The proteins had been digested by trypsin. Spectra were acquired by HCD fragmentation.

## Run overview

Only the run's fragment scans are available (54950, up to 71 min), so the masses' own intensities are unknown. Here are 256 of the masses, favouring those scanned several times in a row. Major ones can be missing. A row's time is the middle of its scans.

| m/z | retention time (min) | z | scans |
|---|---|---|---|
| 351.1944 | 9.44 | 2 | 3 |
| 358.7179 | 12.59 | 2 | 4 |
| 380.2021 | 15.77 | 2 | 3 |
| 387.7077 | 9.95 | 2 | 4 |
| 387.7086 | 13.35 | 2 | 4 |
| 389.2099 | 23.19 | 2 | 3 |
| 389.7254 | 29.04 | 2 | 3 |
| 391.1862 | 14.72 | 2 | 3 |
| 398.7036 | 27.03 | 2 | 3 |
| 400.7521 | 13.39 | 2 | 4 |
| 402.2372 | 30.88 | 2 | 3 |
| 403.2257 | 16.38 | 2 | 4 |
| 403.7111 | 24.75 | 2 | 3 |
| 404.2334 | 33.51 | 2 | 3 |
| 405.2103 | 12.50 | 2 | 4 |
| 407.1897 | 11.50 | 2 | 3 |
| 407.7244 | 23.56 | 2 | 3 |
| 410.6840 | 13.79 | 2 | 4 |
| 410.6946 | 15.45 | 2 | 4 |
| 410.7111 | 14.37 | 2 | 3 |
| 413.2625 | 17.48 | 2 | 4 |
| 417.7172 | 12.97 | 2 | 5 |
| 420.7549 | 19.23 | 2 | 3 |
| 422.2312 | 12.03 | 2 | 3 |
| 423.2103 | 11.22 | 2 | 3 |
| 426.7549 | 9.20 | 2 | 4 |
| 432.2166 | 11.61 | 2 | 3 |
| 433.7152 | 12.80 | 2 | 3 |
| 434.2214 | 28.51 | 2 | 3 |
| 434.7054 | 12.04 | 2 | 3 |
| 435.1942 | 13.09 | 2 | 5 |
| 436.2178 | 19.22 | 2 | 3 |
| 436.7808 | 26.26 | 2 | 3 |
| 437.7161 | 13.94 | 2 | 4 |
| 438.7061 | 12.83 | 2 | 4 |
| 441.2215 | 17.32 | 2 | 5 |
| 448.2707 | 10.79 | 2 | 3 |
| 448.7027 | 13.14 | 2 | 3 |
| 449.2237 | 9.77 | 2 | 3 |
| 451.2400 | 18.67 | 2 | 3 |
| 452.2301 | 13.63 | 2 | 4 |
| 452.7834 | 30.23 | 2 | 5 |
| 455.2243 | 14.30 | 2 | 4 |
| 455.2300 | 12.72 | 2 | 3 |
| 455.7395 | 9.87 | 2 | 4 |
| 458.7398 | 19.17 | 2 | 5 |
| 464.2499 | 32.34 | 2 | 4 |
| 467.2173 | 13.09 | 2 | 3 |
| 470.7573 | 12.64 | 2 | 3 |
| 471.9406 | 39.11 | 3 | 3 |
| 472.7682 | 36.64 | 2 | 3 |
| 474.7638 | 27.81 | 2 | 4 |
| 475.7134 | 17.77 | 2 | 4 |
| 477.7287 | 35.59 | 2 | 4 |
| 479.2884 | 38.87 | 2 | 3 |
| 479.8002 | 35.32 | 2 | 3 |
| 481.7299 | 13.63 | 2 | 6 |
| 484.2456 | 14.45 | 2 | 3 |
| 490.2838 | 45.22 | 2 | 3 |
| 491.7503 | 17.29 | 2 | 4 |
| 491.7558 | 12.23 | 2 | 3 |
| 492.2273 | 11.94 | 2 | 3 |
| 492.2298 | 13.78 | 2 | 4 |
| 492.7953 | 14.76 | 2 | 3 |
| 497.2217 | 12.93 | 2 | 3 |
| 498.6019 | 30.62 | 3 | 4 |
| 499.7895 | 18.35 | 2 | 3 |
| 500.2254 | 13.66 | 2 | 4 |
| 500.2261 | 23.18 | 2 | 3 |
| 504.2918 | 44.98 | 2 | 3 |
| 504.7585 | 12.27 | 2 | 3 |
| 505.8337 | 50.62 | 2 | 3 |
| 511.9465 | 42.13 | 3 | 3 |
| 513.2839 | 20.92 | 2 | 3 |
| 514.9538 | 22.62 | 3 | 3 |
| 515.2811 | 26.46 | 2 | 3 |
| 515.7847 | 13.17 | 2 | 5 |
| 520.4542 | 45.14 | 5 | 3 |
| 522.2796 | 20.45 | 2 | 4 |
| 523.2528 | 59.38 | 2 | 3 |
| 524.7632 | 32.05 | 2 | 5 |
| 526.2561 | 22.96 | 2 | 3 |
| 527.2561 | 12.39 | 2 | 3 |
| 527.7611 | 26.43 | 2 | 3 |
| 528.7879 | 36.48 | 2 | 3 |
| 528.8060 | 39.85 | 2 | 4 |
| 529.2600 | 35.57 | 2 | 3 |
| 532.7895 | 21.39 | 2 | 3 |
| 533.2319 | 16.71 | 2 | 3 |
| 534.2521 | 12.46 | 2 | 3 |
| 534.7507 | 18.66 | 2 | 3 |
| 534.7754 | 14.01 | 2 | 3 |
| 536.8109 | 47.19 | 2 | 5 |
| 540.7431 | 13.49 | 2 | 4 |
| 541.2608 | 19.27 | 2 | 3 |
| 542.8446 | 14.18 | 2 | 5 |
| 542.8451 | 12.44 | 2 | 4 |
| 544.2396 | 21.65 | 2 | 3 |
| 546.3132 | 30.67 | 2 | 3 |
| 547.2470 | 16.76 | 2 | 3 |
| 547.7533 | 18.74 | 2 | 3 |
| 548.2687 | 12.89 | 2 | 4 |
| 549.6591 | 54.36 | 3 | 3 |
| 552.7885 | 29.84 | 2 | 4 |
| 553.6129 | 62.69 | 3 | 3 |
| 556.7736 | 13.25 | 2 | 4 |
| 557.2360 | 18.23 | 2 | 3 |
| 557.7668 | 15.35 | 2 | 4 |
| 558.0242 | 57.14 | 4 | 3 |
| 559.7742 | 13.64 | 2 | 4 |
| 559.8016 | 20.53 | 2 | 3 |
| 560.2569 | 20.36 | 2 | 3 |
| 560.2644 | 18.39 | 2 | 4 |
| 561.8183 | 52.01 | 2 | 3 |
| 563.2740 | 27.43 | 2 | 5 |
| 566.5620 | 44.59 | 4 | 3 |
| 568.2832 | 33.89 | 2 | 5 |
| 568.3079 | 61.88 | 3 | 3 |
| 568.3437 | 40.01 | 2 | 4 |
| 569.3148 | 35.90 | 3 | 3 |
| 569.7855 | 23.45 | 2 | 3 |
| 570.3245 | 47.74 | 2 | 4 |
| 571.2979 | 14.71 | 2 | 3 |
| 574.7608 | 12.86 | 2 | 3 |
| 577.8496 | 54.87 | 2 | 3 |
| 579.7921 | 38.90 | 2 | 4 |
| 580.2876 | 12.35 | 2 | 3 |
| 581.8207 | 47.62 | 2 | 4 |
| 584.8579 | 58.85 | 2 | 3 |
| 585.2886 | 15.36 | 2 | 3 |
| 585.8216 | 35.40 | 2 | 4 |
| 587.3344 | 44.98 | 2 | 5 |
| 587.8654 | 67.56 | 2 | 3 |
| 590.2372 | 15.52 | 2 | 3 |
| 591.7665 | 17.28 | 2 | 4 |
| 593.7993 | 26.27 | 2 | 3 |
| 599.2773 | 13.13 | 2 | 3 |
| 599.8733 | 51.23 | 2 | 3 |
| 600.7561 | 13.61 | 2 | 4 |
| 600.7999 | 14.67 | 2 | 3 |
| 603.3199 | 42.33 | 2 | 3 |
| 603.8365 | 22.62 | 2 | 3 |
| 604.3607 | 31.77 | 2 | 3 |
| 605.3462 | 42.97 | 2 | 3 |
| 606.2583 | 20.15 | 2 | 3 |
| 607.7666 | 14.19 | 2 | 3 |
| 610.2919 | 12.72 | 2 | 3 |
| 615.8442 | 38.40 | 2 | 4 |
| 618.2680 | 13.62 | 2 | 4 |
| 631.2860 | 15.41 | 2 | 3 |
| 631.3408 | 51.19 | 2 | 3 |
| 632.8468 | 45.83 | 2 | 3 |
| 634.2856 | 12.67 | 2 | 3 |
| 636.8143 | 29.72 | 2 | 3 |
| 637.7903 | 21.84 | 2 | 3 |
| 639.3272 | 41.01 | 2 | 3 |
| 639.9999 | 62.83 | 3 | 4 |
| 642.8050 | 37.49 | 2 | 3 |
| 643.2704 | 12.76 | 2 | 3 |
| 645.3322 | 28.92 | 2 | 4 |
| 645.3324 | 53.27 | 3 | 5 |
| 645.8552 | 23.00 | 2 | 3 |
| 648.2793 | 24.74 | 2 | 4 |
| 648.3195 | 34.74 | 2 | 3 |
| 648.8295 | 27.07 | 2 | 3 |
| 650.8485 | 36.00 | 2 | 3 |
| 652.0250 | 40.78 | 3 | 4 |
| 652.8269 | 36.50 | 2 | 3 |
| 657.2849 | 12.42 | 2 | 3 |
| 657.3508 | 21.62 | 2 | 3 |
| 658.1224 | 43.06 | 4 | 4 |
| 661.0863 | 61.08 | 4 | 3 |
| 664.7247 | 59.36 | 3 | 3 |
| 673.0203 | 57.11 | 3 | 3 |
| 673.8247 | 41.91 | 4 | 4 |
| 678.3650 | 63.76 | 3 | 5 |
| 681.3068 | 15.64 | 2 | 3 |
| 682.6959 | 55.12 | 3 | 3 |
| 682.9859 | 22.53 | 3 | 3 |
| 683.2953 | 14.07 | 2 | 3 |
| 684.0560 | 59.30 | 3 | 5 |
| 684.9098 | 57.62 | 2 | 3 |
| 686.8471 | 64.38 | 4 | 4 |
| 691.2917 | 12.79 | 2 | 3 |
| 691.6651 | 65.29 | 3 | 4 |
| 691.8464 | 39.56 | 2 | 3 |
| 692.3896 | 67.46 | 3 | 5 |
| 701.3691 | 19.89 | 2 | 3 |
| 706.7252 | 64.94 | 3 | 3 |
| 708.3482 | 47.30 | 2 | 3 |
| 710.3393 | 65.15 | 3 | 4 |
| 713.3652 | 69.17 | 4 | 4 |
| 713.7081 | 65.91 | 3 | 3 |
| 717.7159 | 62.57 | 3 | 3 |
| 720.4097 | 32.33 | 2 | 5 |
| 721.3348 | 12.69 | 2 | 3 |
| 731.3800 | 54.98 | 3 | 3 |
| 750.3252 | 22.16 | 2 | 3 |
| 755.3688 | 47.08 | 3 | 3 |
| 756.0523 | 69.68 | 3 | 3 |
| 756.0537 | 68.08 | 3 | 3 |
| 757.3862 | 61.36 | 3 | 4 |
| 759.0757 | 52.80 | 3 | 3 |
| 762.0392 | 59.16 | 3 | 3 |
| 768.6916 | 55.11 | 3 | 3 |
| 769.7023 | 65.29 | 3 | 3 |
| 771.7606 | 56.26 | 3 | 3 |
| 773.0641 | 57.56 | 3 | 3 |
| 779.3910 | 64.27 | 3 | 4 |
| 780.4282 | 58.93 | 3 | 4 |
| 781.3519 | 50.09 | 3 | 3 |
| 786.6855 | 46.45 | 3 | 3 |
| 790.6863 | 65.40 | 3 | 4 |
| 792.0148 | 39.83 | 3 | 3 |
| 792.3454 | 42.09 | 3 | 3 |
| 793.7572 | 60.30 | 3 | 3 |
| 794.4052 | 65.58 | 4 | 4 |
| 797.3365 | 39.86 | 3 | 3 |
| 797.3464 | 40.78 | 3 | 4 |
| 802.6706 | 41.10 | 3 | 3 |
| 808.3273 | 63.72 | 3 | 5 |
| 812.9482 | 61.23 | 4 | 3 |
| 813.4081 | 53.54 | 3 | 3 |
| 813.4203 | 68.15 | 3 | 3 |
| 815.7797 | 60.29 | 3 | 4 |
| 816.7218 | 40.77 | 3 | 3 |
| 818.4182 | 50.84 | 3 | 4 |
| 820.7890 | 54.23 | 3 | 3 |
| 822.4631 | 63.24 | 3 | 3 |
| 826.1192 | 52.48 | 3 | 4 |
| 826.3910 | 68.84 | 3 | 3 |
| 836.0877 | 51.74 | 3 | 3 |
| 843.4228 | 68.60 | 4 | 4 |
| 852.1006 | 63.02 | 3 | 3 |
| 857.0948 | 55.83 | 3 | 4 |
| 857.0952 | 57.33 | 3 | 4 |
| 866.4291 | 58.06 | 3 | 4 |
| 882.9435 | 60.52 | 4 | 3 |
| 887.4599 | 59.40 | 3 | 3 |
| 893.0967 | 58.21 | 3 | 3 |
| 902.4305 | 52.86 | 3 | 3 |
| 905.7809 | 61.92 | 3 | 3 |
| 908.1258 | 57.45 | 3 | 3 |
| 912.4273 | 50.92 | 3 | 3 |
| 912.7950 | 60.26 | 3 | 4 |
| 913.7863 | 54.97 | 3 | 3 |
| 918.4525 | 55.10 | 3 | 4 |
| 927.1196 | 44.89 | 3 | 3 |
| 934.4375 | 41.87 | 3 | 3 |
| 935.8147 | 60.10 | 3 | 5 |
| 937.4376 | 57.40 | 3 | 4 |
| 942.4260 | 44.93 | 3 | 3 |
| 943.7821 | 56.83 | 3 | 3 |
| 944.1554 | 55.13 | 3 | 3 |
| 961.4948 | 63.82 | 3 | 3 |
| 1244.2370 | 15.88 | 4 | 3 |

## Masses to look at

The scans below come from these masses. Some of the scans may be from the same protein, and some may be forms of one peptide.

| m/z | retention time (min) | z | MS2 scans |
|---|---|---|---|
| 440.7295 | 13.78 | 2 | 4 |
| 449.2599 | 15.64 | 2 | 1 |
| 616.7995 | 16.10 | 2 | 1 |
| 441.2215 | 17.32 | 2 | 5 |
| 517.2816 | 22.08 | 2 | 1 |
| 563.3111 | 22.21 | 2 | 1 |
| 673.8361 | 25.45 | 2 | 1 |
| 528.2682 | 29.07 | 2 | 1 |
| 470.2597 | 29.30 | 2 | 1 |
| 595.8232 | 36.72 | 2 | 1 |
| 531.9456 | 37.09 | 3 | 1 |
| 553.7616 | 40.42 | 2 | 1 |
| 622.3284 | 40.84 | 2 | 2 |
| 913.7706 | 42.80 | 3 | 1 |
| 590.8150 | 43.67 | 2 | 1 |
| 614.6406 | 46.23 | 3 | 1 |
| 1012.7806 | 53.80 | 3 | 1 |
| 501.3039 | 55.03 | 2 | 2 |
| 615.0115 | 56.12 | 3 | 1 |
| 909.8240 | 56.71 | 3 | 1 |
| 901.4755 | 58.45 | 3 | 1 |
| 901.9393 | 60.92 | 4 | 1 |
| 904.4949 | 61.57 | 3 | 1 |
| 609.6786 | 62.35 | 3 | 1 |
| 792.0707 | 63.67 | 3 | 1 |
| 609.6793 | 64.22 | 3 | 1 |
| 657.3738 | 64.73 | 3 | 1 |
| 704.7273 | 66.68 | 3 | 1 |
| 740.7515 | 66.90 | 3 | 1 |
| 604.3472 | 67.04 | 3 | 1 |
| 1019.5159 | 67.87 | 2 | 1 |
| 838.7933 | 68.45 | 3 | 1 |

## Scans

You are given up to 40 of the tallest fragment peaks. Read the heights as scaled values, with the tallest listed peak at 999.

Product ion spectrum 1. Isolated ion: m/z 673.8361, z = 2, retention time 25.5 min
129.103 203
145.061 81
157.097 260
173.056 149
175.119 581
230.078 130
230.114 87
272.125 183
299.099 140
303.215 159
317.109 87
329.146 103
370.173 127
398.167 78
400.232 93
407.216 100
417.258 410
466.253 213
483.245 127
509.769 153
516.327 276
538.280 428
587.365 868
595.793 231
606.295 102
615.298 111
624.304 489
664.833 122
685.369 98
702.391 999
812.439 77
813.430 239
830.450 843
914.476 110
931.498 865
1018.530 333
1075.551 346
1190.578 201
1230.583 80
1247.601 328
What it could be:
1. VGDGSTQDAVNKR: 0.99
Labelled peaks:
ion	m/z
a2	129.103
internal GS	145.061
b2	157.097
internal GD	173.056
y1	175.119
internal GDG	230.078
internal TQ	230.114
b3	272.125
y2	303.215
internal GDGS	317.109
b4	329.146
b5-H2O	398.167
y3-NH3	400.232
y7-NH3²⁺	407.216
y3	417.258
y8²⁺	466.253
y9²⁺	509.769
y4	516.327
y10²⁺	538.280
y5	587.365
y11²⁺	595.793
y12-H2O²⁺	615.298
y12²⁺	624.304
p-H2O²⁺	664.833
y6-NH3	685.369
y6	702.391
y7-H2O	812.439
y7-NH3	813.430
y7	830.450
y8-NH3	914.476
y8	931.498
y9	1018.530
y10	1075.551
y11	1190.578
y12-NH3	1230.583
y12	1247.601

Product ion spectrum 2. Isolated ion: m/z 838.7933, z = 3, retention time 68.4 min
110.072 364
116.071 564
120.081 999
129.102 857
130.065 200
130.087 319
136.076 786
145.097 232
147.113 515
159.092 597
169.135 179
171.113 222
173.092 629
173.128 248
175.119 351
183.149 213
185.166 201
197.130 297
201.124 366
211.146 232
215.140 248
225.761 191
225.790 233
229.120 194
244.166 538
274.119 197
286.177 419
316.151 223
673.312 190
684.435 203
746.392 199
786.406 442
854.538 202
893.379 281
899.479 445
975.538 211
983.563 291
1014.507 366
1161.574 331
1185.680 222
What it could be:
1. TALVDAASVSSLLTTTEAVVVELPK: 0.90
Labelled peaks:
ion	m/z
y1-H2O	129.102
y1-NH3	130.087
a2	145.097
y1	147.113
b2	173.092
y2	244.166
b3	286.177
y6	684.435
y8	854.538
y9	983.563
y11	1185.680

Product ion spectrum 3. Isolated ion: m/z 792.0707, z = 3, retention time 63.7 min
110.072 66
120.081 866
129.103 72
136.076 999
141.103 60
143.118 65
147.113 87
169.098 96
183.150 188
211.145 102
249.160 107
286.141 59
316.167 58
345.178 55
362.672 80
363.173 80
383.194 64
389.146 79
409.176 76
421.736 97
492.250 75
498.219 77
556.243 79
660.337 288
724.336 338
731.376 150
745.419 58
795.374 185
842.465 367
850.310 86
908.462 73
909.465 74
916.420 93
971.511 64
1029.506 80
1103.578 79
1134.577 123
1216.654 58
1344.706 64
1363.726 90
What it could be:
1. ITAWNSDELPIYEPGLDDVVK: 0.90
Labelled peaks:
ion	m/z
y1-H2O	129.103
immonium Y	136.076
y1	147.113
internal PGLD	383.194
y8²⁺	421.736
internal PGLDD	498.219
y7	745.419
y8	842.465
y9	971.511
y10	1134.577
y12	1344.706
Probably co-isolated: VADELSPSIVFIDEIDAVGTKR (3+, m/z 792.09): b3 286.141, y10 1103.578, y11 1216.654, y12 1363.726

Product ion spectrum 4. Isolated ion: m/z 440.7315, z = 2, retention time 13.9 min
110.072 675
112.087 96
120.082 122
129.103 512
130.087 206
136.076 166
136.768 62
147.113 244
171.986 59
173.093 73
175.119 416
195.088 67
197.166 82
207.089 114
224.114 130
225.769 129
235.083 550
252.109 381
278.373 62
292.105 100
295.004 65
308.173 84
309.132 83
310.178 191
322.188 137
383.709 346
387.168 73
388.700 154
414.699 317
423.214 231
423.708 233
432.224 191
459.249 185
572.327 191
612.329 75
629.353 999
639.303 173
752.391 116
What it could be:
1. NHGIHFR: 0.99
Labelled peaks:
ion	m/z
immonium H	110.072
immonium R-NH3	112.087
immonium F	120.082
y1	175.119
internal HG	195.088
a2	224.114
b2-NH3	235.083
b2	252.109
b3-NH3	292.105
internal HGI	308.173
b3	309.132
y2	322.188
y6²⁺	383.709
y3	459.249
y4	572.327
y5-NH3	612.329
y5	629.353

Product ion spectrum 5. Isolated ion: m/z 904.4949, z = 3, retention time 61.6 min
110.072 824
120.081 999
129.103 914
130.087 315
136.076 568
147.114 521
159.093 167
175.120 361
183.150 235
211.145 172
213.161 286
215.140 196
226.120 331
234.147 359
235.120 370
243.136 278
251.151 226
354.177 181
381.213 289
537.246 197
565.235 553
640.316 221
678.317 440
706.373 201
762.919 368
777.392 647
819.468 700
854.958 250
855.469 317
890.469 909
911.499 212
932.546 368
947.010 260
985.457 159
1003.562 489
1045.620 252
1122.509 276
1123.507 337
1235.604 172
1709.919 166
What it could be:
1. SENPHIVILPSPGMGHLIPLVEFSK: 0.99
Labelled peaks:
ion	m/z
immonium H	110.072
immonium F	120.081
y1-H2O	129.103
y1-NH3	130.087
y1	147.114
internal LP-CO	183.150
internal LP	211.145
internal IV	213.161
y2	234.147
internal PH	235.120
internal HI	251.151
y3	381.213
a5	537.246
b5	565.235
b6	678.317
y14²⁺	762.919
b7	777.392
y7	819.468
y16²⁺	854.958
b8	890.469
y17²⁺	911.499
y8	932.546
b18²⁺	947.010
b9	1003.562
y9	1045.620

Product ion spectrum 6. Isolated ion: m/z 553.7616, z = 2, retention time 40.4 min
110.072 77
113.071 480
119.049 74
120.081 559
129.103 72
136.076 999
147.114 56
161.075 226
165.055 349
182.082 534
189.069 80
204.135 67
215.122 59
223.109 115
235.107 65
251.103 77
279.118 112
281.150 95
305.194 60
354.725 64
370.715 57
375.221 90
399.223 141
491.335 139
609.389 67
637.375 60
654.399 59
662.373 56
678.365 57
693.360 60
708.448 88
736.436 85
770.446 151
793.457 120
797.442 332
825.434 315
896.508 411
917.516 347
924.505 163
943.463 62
What it could be:
1. YSYNDFLGK: 0.99
Labelled peaks:
ion	m/z
immonium F	120.081
y1-H2O	129.103
immonium Y	136.076
y1	147.114
y2	204.135
a2	223.109
b2	251.103
y6	693.360
y8	943.463

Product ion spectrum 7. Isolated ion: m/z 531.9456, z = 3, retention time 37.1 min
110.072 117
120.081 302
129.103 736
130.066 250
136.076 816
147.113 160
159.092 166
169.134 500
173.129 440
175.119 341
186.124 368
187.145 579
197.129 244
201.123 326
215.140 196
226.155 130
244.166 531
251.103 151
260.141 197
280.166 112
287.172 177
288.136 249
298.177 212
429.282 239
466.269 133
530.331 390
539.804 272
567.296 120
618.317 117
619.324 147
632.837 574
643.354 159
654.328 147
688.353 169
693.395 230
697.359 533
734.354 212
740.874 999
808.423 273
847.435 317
What it could be:
1. LSEGEFSALSEIRR: 0.99
Labelled peaks:
ion	m/z
immonium F	120.081
a2	173.129
y1	175.119
b2	201.123
y8²⁺	466.269
y9²⁺	539.804
y11²⁺	632.837
y5-NH3	643.354
y12-H2O²⁺	688.353
y12²⁺	697.359
y13²⁺	740.874

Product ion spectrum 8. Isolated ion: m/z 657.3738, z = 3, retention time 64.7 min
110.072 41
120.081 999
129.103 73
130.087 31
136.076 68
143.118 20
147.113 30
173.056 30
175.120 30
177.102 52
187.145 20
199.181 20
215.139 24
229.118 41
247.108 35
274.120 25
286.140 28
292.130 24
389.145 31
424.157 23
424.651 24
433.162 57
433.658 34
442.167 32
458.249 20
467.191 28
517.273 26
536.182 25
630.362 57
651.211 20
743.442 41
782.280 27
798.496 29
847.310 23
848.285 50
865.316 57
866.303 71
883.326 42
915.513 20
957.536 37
What it could be:
1. KFNLNVQAVNVLLDNIR: 0.90
Labelled peaks:
ion	m/z
immonium F	120.081
y1	175.120
internal LD	229.118
b8²⁺	458.249
y4	517.273
y5	630.362
y6	743.442
b8	915.513

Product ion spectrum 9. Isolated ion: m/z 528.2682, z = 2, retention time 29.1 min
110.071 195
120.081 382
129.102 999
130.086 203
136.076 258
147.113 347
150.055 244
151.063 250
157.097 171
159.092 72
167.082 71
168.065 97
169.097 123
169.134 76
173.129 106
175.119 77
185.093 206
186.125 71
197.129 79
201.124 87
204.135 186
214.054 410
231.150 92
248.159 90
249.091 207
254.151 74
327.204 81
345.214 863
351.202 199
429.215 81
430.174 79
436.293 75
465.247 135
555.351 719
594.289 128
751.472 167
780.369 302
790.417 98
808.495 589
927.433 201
What it could be:
1. KFWENFGK: 0.99
Labelled peaks:
ion	m/z
immonium F	120.081
y1-H2O	129.102
y1-NH3	130.086
y1	147.113
immonium W	159.092
y2-H2O	186.125
y2	204.135
y3	351.202
internal WEN	430.174
y4	465.247
y5	594.289
y6	780.369
y7	927.433
Probably co-isolated: TM[Oxidation]GPVPLPTK (2+, m/z 528.79): y2 248.159, b2 249.091, y3 345.214, y5 555.351, y7 751.472, y8 808.495

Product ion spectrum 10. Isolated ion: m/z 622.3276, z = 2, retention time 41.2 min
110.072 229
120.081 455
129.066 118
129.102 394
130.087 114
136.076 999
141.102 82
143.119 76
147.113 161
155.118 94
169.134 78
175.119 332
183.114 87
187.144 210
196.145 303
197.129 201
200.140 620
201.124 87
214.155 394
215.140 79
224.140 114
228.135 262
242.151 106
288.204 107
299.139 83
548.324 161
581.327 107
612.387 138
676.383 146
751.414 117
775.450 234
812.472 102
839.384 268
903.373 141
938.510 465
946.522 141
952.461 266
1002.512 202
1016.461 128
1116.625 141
What it could be:
1. QIYYQLM[Oxidation]IR: 0.99
Labelled peaks:
ion	m/z
immonium Y	136.076
y1	175.119
a2	214.155
b2-H2O	224.140
b2	242.151
y2	288.204
y4	548.324
y5-CH4SO	612.387
y5	676.383
y6-CH4SO	775.450
y7-CH4SO	938.510
y7	1002.512

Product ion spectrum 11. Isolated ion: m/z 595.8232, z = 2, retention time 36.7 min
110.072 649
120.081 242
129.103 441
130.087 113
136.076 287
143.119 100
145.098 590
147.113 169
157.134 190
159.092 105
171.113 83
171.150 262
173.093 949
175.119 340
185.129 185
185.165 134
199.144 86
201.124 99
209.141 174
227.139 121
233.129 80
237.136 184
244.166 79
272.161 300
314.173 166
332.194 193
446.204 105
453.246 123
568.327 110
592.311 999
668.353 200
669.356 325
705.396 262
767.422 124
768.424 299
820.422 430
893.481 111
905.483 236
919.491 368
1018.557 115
What it could be:
1. TAVVDIPYGGAK: 0.99
Labelled peaks:
ion	m/z
y1-H2O	129.103
y1-NH3	130.087
immonium Y	136.076
internal AV-CO	143.119
a2	145.098
y1	147.113
internal AV	171.113
internal VV-CO	171.150
b2	173.093
internal VV	199.144
y2-NH3	201.124
a3	244.166
b3	272.161
internal VVD	314.173
y4	332.194
internal PYGGA	446.204
y6	592.311
y7	705.396
y8	820.422
y9	919.491
y10	1018.557

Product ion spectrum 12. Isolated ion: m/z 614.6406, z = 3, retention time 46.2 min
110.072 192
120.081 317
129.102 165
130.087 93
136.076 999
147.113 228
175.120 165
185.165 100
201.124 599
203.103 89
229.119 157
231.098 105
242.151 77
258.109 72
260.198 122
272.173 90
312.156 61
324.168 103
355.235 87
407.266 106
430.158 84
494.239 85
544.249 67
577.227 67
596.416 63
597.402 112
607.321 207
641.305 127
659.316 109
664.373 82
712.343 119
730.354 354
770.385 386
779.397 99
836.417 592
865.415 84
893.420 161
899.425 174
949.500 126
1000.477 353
What it could be:
1. SVHSTFAYLGDQEFLK: 0.99
Labelled peaks:
ion	m/z
immonium H	110.072
immonium F	120.081
y1-H2O	129.102
y1-NH3	130.087
immonium Y	136.076
y1	147.113
internal QE	258.109
y2	260.198
b3	324.168
y3	407.266
internal GDQE	430.158
b5-H2O	494.239
b6-H2O	641.305
b6	659.316
y5	664.373
b7-H2O	712.343
b7	730.354
y6	779.397
y7	836.417
b8	893.420
y8	949.500

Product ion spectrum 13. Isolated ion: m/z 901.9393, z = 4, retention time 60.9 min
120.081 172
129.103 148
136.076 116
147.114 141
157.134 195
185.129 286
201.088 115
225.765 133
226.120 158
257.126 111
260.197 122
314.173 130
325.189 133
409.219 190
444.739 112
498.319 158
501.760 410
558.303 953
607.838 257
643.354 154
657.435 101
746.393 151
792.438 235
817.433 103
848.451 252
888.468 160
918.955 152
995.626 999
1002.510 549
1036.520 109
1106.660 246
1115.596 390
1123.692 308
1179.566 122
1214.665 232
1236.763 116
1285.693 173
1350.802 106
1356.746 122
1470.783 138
What it could be:
1. LAEEFGPEWAM[Oxidation]QHIIPQVLDM[Oxidation]TTSPHYLYR: 0.60
2. something unlisted: 0.40
Labelled peaks:
ion	m/z
immonium F	120.081
immonium Y	136.076
a2	157.134
b2	185.129
b3	314.173
y6	848.451
y15²⁺	918.955
y8	1036.520
Probably co-isolated: RAINYQAANIVAANIQPLQNLAVLK (3+, m/z 902.85): y1 147.114, y2 260.197, y6 657.435, b6 746.393, b7 817.433, b8 888.468, y9 995.626, b9 1002.510, b10 1115.596, y10 1123.692, b11 1214.665, b13 1356.746, b14 1470.783

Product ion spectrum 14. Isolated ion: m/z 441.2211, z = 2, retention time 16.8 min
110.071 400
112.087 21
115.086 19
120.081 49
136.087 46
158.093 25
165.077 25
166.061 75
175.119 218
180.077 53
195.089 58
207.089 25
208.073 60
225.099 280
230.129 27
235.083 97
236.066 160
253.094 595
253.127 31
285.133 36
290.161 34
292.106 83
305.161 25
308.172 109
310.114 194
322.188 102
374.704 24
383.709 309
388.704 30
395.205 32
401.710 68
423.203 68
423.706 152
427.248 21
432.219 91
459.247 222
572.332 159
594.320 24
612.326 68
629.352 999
Compared with scan 4, this peptide measures about 0.98 Da heavier. Shared peaks include that scan's y1, y2, y3, y4, y5 and y6²⁺. Moved by the same mass: that scan's b2 to 253.094, b3 to 310.114.
What it could be:
1. N[Deamidated]HGIHFR: 0.99
Labelled peaks:
ion	m/z
immonium H	110.071
immonium R-NH3	112.087
immonium F	120.081
y1-NH3	158.093
y1	175.119
internal HG	195.089
a2	225.099
b2-H2O	235.083
b2-NH3	236.066
b2	253.094
internal HF	285.133
b3-H2O	292.106
y2-NH3	305.161
internal HGI	308.172
b3	310.114
y2	322.188
y6²⁺	383.709
a4	395.205
b4	423.203
p-H2O²⁺	432.219
y3	459.247
y4	572.332
y5-NH3	612.326
y5	629.352

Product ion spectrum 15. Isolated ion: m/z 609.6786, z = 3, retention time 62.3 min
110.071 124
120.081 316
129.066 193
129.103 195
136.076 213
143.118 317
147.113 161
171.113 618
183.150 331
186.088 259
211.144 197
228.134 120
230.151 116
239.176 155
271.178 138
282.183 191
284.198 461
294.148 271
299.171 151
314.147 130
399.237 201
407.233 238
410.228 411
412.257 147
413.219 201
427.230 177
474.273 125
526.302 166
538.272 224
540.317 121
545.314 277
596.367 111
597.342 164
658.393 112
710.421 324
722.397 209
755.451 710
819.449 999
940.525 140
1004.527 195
What it could be:
1. VAILGAAGGIGQPLAMLM[Oxidation]K: 0.98
Labelled peaks:
ion	m/z
internal GA	129.066
y1-H2O	129.103
a2	143.118
y1	147.113
b2	171.113
internal PL-CO	183.150
internal GQ	186.088
internal PL	211.144
internal GGI	228.134
y2-CH4SO	230.151
internal PLA	282.183
b3	284.198
y2	294.148
internal IGQ	299.171
y3	407.233
y7²⁺	410.228
y4-CH4SO	474.273
internal PLAML	526.302
y4	538.272
y5-CH4SO	545.314
y6-CH4SO	658.393
b9	710.421
y6	722.397
y7-CH4SO	755.451
y7	819.449
y9-CH4SO	940.525
y9	1004.527

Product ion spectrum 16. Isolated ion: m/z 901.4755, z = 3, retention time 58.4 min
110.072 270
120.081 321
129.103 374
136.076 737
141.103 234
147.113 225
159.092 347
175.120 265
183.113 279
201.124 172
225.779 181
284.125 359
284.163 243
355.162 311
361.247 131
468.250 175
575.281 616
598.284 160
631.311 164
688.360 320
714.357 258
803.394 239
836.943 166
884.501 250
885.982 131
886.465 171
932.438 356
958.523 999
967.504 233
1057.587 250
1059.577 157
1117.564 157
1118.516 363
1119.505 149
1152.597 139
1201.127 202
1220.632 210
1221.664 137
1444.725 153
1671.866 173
What it could be:
1. ISTPADALYVGLGSHYVPSANLDTLK: 0.99
Labelled peaks:
ion	m/z
immonium H	110.072
y1-H2O	129.103
immonium Y	136.076
y1	147.113
b2-H2O	183.113
b2	201.124
internal PAD	284.125
b3-H2O	284.163
internal PADA	355.162
y3	361.247
internal PADAL	468.250
internal PSANLD	598.284
internal PADALY	631.311
y13-NH3²⁺	714.357
y17²⁺	885.982
y9	958.523
y18²⁺	967.504
y10	1057.587
y20²⁺	1059.577
y22²⁺	1152.597
y23²⁺	1201.127
y11	1220.632
y13	1444.725
y16	1671.866

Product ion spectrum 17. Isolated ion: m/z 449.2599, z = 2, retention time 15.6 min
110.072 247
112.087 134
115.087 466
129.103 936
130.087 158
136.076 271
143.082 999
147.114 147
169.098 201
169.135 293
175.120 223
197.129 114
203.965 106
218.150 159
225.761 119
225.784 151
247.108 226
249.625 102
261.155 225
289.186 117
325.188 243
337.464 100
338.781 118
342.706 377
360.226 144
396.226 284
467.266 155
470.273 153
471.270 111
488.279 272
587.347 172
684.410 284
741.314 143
What it could be:
1. AAAPVQAAKA: 0.99
Labelled peaks:
ion	m/z
a2	115.087
b2	143.082
internal AP	169.098
internal PV-CO	169.135
internal PV	197.129
y2	218.150
y3	289.186
internal PVQ	325.188
y7²⁺	342.706
y4	360.226
b9-NH3²⁺	396.226
y5	488.279
y6	587.347
y7	684.410

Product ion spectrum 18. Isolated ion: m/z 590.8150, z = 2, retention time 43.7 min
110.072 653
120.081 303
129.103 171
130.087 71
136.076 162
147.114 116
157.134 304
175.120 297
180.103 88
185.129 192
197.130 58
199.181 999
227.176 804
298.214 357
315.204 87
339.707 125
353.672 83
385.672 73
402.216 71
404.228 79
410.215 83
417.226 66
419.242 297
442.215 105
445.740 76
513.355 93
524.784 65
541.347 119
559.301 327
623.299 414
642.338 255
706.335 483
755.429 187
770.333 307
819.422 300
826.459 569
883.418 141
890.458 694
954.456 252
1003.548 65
What it could be:
1. LLALM[Oxidation]GM[Oxidation]PFR: 0.99
Labelled peaks:
ion	m/z
immonium F	120.081
internal LA-CO	157.134
y1	175.120
internal LA	185.129
a2	199.181
b2	227.176
b3	298.214
y6-CH4SO²⁺	353.672
y6²⁺	385.672
y3-NH3	402.216
y7-CH4SO²⁺	410.215
y3	419.242
y7²⁺	442.215
y5-CH4SO	559.301
y5	623.299
y6-CH4SO	706.335
y6	770.333
y7-CH4SO	819.422
y7	883.418
y8-CH4SO	890.458
y8	954.456
y9-CH4SO	1003.548

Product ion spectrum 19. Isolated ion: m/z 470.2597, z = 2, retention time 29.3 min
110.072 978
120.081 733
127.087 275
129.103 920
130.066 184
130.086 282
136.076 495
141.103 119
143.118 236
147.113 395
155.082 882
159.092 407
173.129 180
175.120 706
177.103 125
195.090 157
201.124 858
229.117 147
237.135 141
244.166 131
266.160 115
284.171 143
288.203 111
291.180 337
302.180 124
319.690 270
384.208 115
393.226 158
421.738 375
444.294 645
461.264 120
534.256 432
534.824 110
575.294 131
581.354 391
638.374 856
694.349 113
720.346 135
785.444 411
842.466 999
What it could be:
1. PGFGHGVLR: 0.99
Labelled peaks:
ion	m/z
immonium H	110.072
immonium F	120.081
a2	127.087
b2	155.082
y1	175.120
internal GH	195.090
y2	288.203
y5²⁺	291.180
y6²⁺	319.690
y7²⁺	393.226
y8²⁺	421.738
y4	444.294
y5	581.354
y6	638.374
y7	785.444
y8	842.466

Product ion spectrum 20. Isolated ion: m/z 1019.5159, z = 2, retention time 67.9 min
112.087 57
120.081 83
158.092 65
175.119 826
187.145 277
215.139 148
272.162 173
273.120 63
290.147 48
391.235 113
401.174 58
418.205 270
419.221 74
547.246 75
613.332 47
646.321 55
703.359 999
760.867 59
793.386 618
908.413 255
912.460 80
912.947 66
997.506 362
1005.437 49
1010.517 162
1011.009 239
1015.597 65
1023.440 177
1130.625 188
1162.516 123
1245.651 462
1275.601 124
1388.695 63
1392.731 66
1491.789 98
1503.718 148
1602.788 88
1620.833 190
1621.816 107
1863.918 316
What it could be:
1. TLGFVDLLRDDFVEQDR: 0.99
Labelled peaks:
ion	m/z
immonium R-NH3	112.087
immonium F	120.081
y1-NH3	158.092
y1	175.119
a2	187.145
b2	215.139
b3	272.162
y2-NH3	273.120
y2	290.147
y3	418.205
y4	547.246
y5	646.321
y11²⁺	703.359
y12²⁺	760.867
y6	793.386
y7	908.413
y15²⁺	912.460
y8-H2O	1005.437
p-H2O²⁺	1010.517
p-NH3²⁺	1011.009
b9	1015.597
y8	1023.440
b10	1130.625
y9-NH3	1162.516
b11	1245.651
y10-NH3	1275.601
y11-NH3	1388.695
b12	1392.731
b13	1491.789
y12-NH3	1503.718
b14	1620.833
b16	1863.918

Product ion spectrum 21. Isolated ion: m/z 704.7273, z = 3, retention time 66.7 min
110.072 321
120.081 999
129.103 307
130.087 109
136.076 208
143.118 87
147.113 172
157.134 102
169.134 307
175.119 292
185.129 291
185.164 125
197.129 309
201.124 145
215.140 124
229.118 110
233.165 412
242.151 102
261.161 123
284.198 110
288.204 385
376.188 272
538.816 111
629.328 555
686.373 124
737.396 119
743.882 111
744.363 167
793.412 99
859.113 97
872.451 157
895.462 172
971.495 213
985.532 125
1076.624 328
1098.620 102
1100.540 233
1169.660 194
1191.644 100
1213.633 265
What it could be:
1. LFDLLQNVALIKDPEDLR: 0.99
Labelled peaks:
ion	m/z
immonium F	120.081
internal AL-CO	157.134
y1	175.119
internal AL	185.129
internal DL-CO	201.124
internal DL	229.118
a2	233.165
internal LQ	242.151
b2	261.161
internal VAL	284.198
y2	288.204
b3	376.188
y5	629.328
y7	872.451
y8	985.532
y9	1098.620
y10	1169.660

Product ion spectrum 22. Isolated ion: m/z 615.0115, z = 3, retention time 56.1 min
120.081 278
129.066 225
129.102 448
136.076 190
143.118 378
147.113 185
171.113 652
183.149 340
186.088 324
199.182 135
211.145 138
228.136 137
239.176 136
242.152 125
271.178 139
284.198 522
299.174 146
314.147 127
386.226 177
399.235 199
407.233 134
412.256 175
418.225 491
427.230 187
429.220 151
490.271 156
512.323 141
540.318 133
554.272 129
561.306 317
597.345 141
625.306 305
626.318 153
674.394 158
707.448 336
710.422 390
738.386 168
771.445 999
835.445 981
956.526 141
Relative to scan 15, the neutral mass is about 16.00 Da heavier. Recurring here: that scan's b2, b3, b9, y1 and y3. Shifted by that mass, divided by the ion's charge: scan 15's y4 to 554.272, y6 to 738.386, y7 to 835.445, y7²⁺ to 418.225.
What it could be:
1. VAILGAAGGIGQPLAM[Oxidation]LM[Oxidation]K: 0.99
Labelled peaks:
ion	m/z
internal GA	129.066
y1-H2O	129.102
a2	143.118
y1	147.113
b2	171.113
internal PL-CO	183.149
internal GQ	186.088
internal PL	211.145
internal GGI	228.136
internal LGA	242.152
b3	284.198
internal IGQ	299.174
y7-CH4SO²⁺	386.226
y3	407.233
y7²⁺	418.225
internal PLAM[Oxidation]	429.220
y4-CH4SO	490.271
y4	554.272
y5-CH4SO	561.306
y5	625.306
y6-CH4SO	674.394
b9	710.422
y6	738.386
y7-CH4SO	771.445
y7	835.445
y9-CH4SO	956.526

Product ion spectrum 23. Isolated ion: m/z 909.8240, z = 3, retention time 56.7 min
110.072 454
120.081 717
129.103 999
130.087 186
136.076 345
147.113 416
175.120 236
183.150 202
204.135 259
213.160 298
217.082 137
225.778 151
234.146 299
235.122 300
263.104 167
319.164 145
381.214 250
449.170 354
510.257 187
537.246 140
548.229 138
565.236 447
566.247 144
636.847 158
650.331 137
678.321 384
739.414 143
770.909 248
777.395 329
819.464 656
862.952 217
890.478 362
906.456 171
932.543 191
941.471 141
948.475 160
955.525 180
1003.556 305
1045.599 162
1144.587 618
Against scan 5, the neutral mass is about 15.99 Da heavier. Shared peaks include that scan's b7, b8, b9, y1, y2, y3, y7 and y8. Moved by the same mass, divided by the ion's charge: that scan's y14²⁺ to 770.909, y16²⁺ to 862.952.
What it could be:
1. SENPHIVILPSPGM[Oxidation]GHLIPLVEFSK: 0.99
Labelled peaks:
ion	m/z
immonium H	110.072
immonium F	120.081
y1-H2O	129.103
y1-NH3	130.087
y1	147.113
internal IV	213.160
b2	217.082
y2	234.146
internal PH	235.122
y3	381.214
y4	510.257
a5	537.246
b5	565.236
a6	650.331
b6	678.321
y14²⁺	770.909
b7	777.395
y7	819.464
y16²⁺	862.952
b8	890.478
y8	932.543
b9	1003.556

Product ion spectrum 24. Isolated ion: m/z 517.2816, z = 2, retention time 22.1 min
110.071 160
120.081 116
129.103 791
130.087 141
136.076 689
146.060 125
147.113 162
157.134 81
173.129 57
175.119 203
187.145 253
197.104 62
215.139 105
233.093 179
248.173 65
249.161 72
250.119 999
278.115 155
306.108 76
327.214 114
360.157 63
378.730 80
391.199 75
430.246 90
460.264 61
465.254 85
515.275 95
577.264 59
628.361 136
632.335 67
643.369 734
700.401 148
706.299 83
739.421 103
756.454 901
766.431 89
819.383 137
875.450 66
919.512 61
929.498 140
What it could be:
1. NYIGRPWK: 0.50
2. NYLGRPWK: 0.50
These differ only by I and L, which have the same mass.
Labelled peaks, assuming the first:
ion	m/z
y1-H2O	129.103
y1-NH3	130.087
immonium Y	136.076
y1	147.113
a2	250.119
b2	278.115
internal IGR	327.214
y6²⁺	378.730
b3	391.199
y3	430.246
y7²⁺	460.264
y5	643.369
y6-NH3	739.421
y6	756.454
y7	919.512

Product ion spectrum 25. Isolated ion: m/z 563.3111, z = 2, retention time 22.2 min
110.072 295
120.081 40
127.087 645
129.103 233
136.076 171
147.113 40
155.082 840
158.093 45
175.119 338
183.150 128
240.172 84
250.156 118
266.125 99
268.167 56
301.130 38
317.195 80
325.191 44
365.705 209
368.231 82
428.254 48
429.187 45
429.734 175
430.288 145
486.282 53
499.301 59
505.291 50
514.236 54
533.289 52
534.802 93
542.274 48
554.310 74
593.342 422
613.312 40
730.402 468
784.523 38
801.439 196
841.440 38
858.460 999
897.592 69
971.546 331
What it could be:
1. GPIGAHYLAAR: 0.99
Labelled peaks:
ion	m/z
immonium H	110.072
a2	127.087
immonium Y	136.076
b2	155.082
y1-NH3	158.093
y1	175.119
a3	240.172
b3-H2O	250.156
internal GAH	266.125
b3	268.167
internal HY	301.130
y3	317.195
b4	325.191
y6²⁺	365.705
internal GAHY	429.187
y8²⁺	429.734
a6	505.291
b6	533.289
y10²⁺	534.802
p-H2O²⁺	554.310
y5	593.342
y6	730.402
y7	801.439
y8-NH3	841.440
y8	858.460
y9	971.546

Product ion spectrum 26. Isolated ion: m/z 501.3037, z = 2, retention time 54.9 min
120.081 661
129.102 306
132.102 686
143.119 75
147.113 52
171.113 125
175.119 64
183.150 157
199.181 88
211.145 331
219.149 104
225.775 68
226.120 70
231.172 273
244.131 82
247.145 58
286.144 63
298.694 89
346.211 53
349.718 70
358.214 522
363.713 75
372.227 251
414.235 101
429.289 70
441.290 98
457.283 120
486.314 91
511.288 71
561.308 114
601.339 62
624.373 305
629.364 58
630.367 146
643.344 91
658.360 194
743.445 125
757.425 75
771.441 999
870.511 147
What it could be:
1. LGDKPLFVL: 0.99
Labelled peaks:
ion	m/z
immonium F	120.081
y1	132.102
a2	143.119
b2	171.113
internal PL-CO	183.150
internal PL	211.145
y2	231.172
internal DK	244.131
b5-H2O²⁺	247.145
internal PLF	358.214
b4	414.235
internal PLFV	457.283
b5	511.288
b6	624.373
a7	743.445
b7	771.441
b8	870.511

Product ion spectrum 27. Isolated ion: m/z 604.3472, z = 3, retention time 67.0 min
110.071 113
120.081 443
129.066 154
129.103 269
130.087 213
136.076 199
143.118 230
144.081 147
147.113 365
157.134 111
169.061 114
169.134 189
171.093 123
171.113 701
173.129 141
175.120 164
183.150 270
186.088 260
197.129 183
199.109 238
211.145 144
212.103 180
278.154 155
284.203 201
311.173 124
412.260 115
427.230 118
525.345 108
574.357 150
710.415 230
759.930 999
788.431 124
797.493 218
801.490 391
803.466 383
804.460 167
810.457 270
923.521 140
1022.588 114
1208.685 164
Compared with scan 15, this peptide measures about 15.99 Da lighter. Recurring here: scan 15's b2, b9 and y1. Shifted by that mass: that scan's y2 to 278.154, y7 to 803.466.
What it could be:
1. VAILGAAGGIGQPLAMLMK: 0.90
Labelled peaks:
ion	m/z
y1-H2O	129.103
y1-NH3	130.087
a2	143.118
y1	147.113
b2	171.113
internal AGG	186.088
y2	278.154
b6	525.345
b9	710.415
y7	803.466

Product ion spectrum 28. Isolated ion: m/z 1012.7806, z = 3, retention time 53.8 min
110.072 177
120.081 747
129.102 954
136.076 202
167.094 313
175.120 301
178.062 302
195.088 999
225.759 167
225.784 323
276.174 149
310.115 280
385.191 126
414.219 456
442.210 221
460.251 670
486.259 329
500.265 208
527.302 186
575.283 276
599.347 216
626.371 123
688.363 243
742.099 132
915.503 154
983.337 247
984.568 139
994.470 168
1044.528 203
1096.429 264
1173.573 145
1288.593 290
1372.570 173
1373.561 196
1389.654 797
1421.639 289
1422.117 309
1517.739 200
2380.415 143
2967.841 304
What it could be:
1. GHDGENEDELFEFKTDEEQVIDGLDR: 0.99
Labelled peaks:
ion	m/z
immonium H	110.072
immonium F	120.081
a2	167.094
y1	175.120
b2	195.088
internal FK	276.174
b3	310.115
y4	460.251
y5	575.283
y6	688.363
y8	915.503
b9	983.337
y9	1044.528
b10	1096.429
y10	1173.573
y11	1288.593
y12	1389.654
y24²⁺	1421.639
y13	1517.739

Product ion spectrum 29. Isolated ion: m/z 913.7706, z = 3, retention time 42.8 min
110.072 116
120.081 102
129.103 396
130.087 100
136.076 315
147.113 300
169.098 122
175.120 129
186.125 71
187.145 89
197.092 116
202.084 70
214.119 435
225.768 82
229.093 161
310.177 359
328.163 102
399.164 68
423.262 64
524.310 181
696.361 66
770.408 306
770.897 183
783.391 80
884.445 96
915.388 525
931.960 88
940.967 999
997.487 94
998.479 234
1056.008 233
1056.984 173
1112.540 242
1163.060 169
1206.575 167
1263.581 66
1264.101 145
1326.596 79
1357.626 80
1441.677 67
What it could be:
1. VNNSTLDDPEDSRIEAVTSGDTLYK: 0.99
Labelled peaks:
ion	m/z
y1-H2O	129.103
y1-NH3	130.087
immonium Y	136.076
y1	147.113
a2	186.125
b2-NH3	197.092
internal NS	202.084
b2	214.119
internal NN	229.093
y2	310.177
b3	328.163
y3	423.262
y4	524.310
y6	696.361
y14²⁺	770.408
y7	783.391
y8	884.445
y17-H2O²⁺	931.960
y17²⁺	940.967
y18²⁺	998.479
y20²⁺	1112.540
y21²⁺	1163.060
y22²⁺	1206.575

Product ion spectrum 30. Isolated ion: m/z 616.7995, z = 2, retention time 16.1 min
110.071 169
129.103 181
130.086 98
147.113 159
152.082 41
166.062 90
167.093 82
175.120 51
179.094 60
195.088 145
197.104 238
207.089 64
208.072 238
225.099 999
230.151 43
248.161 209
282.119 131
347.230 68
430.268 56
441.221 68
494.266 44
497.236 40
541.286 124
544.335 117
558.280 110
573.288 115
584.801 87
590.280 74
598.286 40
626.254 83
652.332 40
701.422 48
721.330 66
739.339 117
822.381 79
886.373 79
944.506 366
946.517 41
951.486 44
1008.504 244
What it could be:
1. SHGGEASLM[Oxidation]VTK: 0.50
2. SHGGEASIM[Oxidation]VTK: 0.50
These differ only by I and L, which have the same mass.
Labelled peaks, assuming the first:
ion	m/z
immonium H	110.071
y1-H2O	129.103
y1-NH3	130.086
y1	147.113
internal HG-CO	167.093
internal HG	195.088
a2	197.104
b2-H2O	207.089
b2	225.099
y2-H2O	230.151
y2	248.161
b3	282.119
y3	347.230
y4-CH4SO	430.268
y4	494.266
y11-CH4SO²⁺	541.286
y11²⁺	573.288
p-CH4SO²⁺	584.801
b7	626.254
y7-CH4SO	701.422
b8-H2O	721.330
b8	739.339
b9-CH4SO	822.381
b9	886.373
y10-CH4SO	944.506
y9	951.486
y10	1008.504

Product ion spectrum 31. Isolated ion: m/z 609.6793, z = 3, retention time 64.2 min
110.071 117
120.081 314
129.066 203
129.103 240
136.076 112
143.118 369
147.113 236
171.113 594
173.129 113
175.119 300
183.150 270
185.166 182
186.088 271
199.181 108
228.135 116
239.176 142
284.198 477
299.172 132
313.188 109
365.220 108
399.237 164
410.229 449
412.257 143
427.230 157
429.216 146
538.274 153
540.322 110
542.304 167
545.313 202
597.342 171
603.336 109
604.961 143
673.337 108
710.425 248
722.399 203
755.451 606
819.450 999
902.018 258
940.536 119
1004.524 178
Same precursor as scan 15, but 2 min later. A modification may sit on another residue here, which would move the fragments between the two sites. Shared peaks include scan 15's b3, b9, y1, y4, y6, y7, y7²⁺ and y9.
What it could be:
1. VAILGAAGGIGQPLAM[Oxidation]LMK: 0.50
2. VAILGAAGGIGQPLAMLM[Oxidation]K: 0.40
Positional isomers that this scan does not fully resolve.
Labelled peaks, assuming the first:
ion	m/z
internal GA	129.066
y1-H2O	129.103
a2	143.118
y1	147.113
b2	171.113
internal GQ	186.088
internal GGI	228.135
b3	284.198
internal IGQ	299.172
internal LGAA	313.188
y7²⁺	410.229
internal PLAM[Oxidation]	429.216
y4	538.274
internal PLAM[Oxidation]L	542.304
y5-CH4SO	545.313
b9	710.425
y6	722.399
y7-CH4SO	755.451
y7	819.450
y9-CH4SO	940.536
y9	1004.524

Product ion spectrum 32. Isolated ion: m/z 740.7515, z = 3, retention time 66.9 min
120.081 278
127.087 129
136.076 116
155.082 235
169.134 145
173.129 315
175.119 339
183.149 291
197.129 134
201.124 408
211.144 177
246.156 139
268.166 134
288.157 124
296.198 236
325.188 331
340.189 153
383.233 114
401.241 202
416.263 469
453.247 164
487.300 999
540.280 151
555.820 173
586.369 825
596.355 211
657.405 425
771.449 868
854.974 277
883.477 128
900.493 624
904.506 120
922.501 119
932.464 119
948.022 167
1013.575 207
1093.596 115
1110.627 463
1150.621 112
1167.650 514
What it could be:
1. ISLSPVQQSLGPLENAVAGIAR: 0.99
Labelled peaks:
ion	m/z
internal GP-CO	127.087
internal GP	155.082
internal PV-CO	169.134
a2	173.129
y1	175.119
internal PL-CO	183.149
internal PV	197.129
b2	201.124
internal PL	211.144
y2	246.156
internal LGP	268.166
internal SLS	288.157
b3-H2O	296.198
internal PVQ	325.188
internal PLE	340.189
b4-H2O	383.233
b4	401.241
y4	416.263
internal PVQQ	453.247
y5	487.300
internal PVQQS	540.280
y11²⁺	555.820
y6	586.369
y7	657.405
y8	771.449
y9	900.493
b9-H2O	922.501
y10	1013.575
b11-NH3	1093.596
b11	1110.627
y12-NH3	1150.621
y12	1167.650

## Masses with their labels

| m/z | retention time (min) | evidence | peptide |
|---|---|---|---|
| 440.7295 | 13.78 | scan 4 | NHGIHFR |
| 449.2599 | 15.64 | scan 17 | AAAPVQAAKA |
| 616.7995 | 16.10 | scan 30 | SHGGEASLM[Oxidation]VTK (I or L uncertain) |
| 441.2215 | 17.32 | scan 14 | N[Deamidated]HGIHFR |
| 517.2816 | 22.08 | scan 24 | NYIGRPWK (I or L uncertain) |
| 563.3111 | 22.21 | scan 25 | GPIGAHYLAAR |
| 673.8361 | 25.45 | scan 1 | VGDGSTQDAVNKR |
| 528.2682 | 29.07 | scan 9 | KFWENFGK |
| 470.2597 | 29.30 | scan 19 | PGFGHGVLR |
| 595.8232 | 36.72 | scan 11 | TAVVDIPYGGAK |
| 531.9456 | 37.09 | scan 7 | LSEGEFSALSEIRR |
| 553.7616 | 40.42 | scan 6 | YSYNDFLGK |
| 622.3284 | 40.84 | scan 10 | QIYYQLM[Oxidation]IR |
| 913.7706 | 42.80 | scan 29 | VNNSTLDDPEDSRIEAVTSGDTLYK |
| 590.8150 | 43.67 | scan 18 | LLALM[Oxidation]GM[Oxidation]PFR |
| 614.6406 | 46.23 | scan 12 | SVHSTFAYLGDQEFLK |
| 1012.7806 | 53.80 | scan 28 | GHDGENEDELFEFKTDEEQVIDGLDR |
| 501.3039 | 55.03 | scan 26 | LGDKPLFVL |
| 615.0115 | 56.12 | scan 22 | VAILGAAGGIGQPLAM[Oxidation]LM[Oxidation]K |
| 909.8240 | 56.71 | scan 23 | SENPHIVILPSPGM[Oxidation]GHLIPLVEFSK |
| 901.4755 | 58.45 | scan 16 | ISTPADALYVGLGSHYVPSANLDTLK |
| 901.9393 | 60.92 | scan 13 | LAEEFGPEWAM[Oxidation]QHIIPQVLDM[Oxidation]TTSPHYLYR (uncertain) |
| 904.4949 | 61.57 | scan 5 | SENPHIVILPSPGMGHLIPLVEFSK |
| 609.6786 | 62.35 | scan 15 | VAILGAAGGIGQPLAMLM[Oxidation]K |
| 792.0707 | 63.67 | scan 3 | ITAWNSDELPIYEPGLDDVVK |
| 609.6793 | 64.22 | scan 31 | VAILGAAGGIGQPLAM[Oxidation]LMK (site uncertain) |
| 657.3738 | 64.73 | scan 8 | KFNLNVQAVNVLLDNIR |
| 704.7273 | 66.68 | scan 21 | LFDLLQNVALIKDPEDLR |
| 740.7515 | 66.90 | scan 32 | ISLSPVQQSLGPLENAVAGIAR |
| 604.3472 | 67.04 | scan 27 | VAILGAAGGIGQPLAMLMK |
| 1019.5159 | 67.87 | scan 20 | TLGFVDLLRDDFVEQDR |
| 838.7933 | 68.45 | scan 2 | TALVDAASVSSLLTTTEAVVVELPK |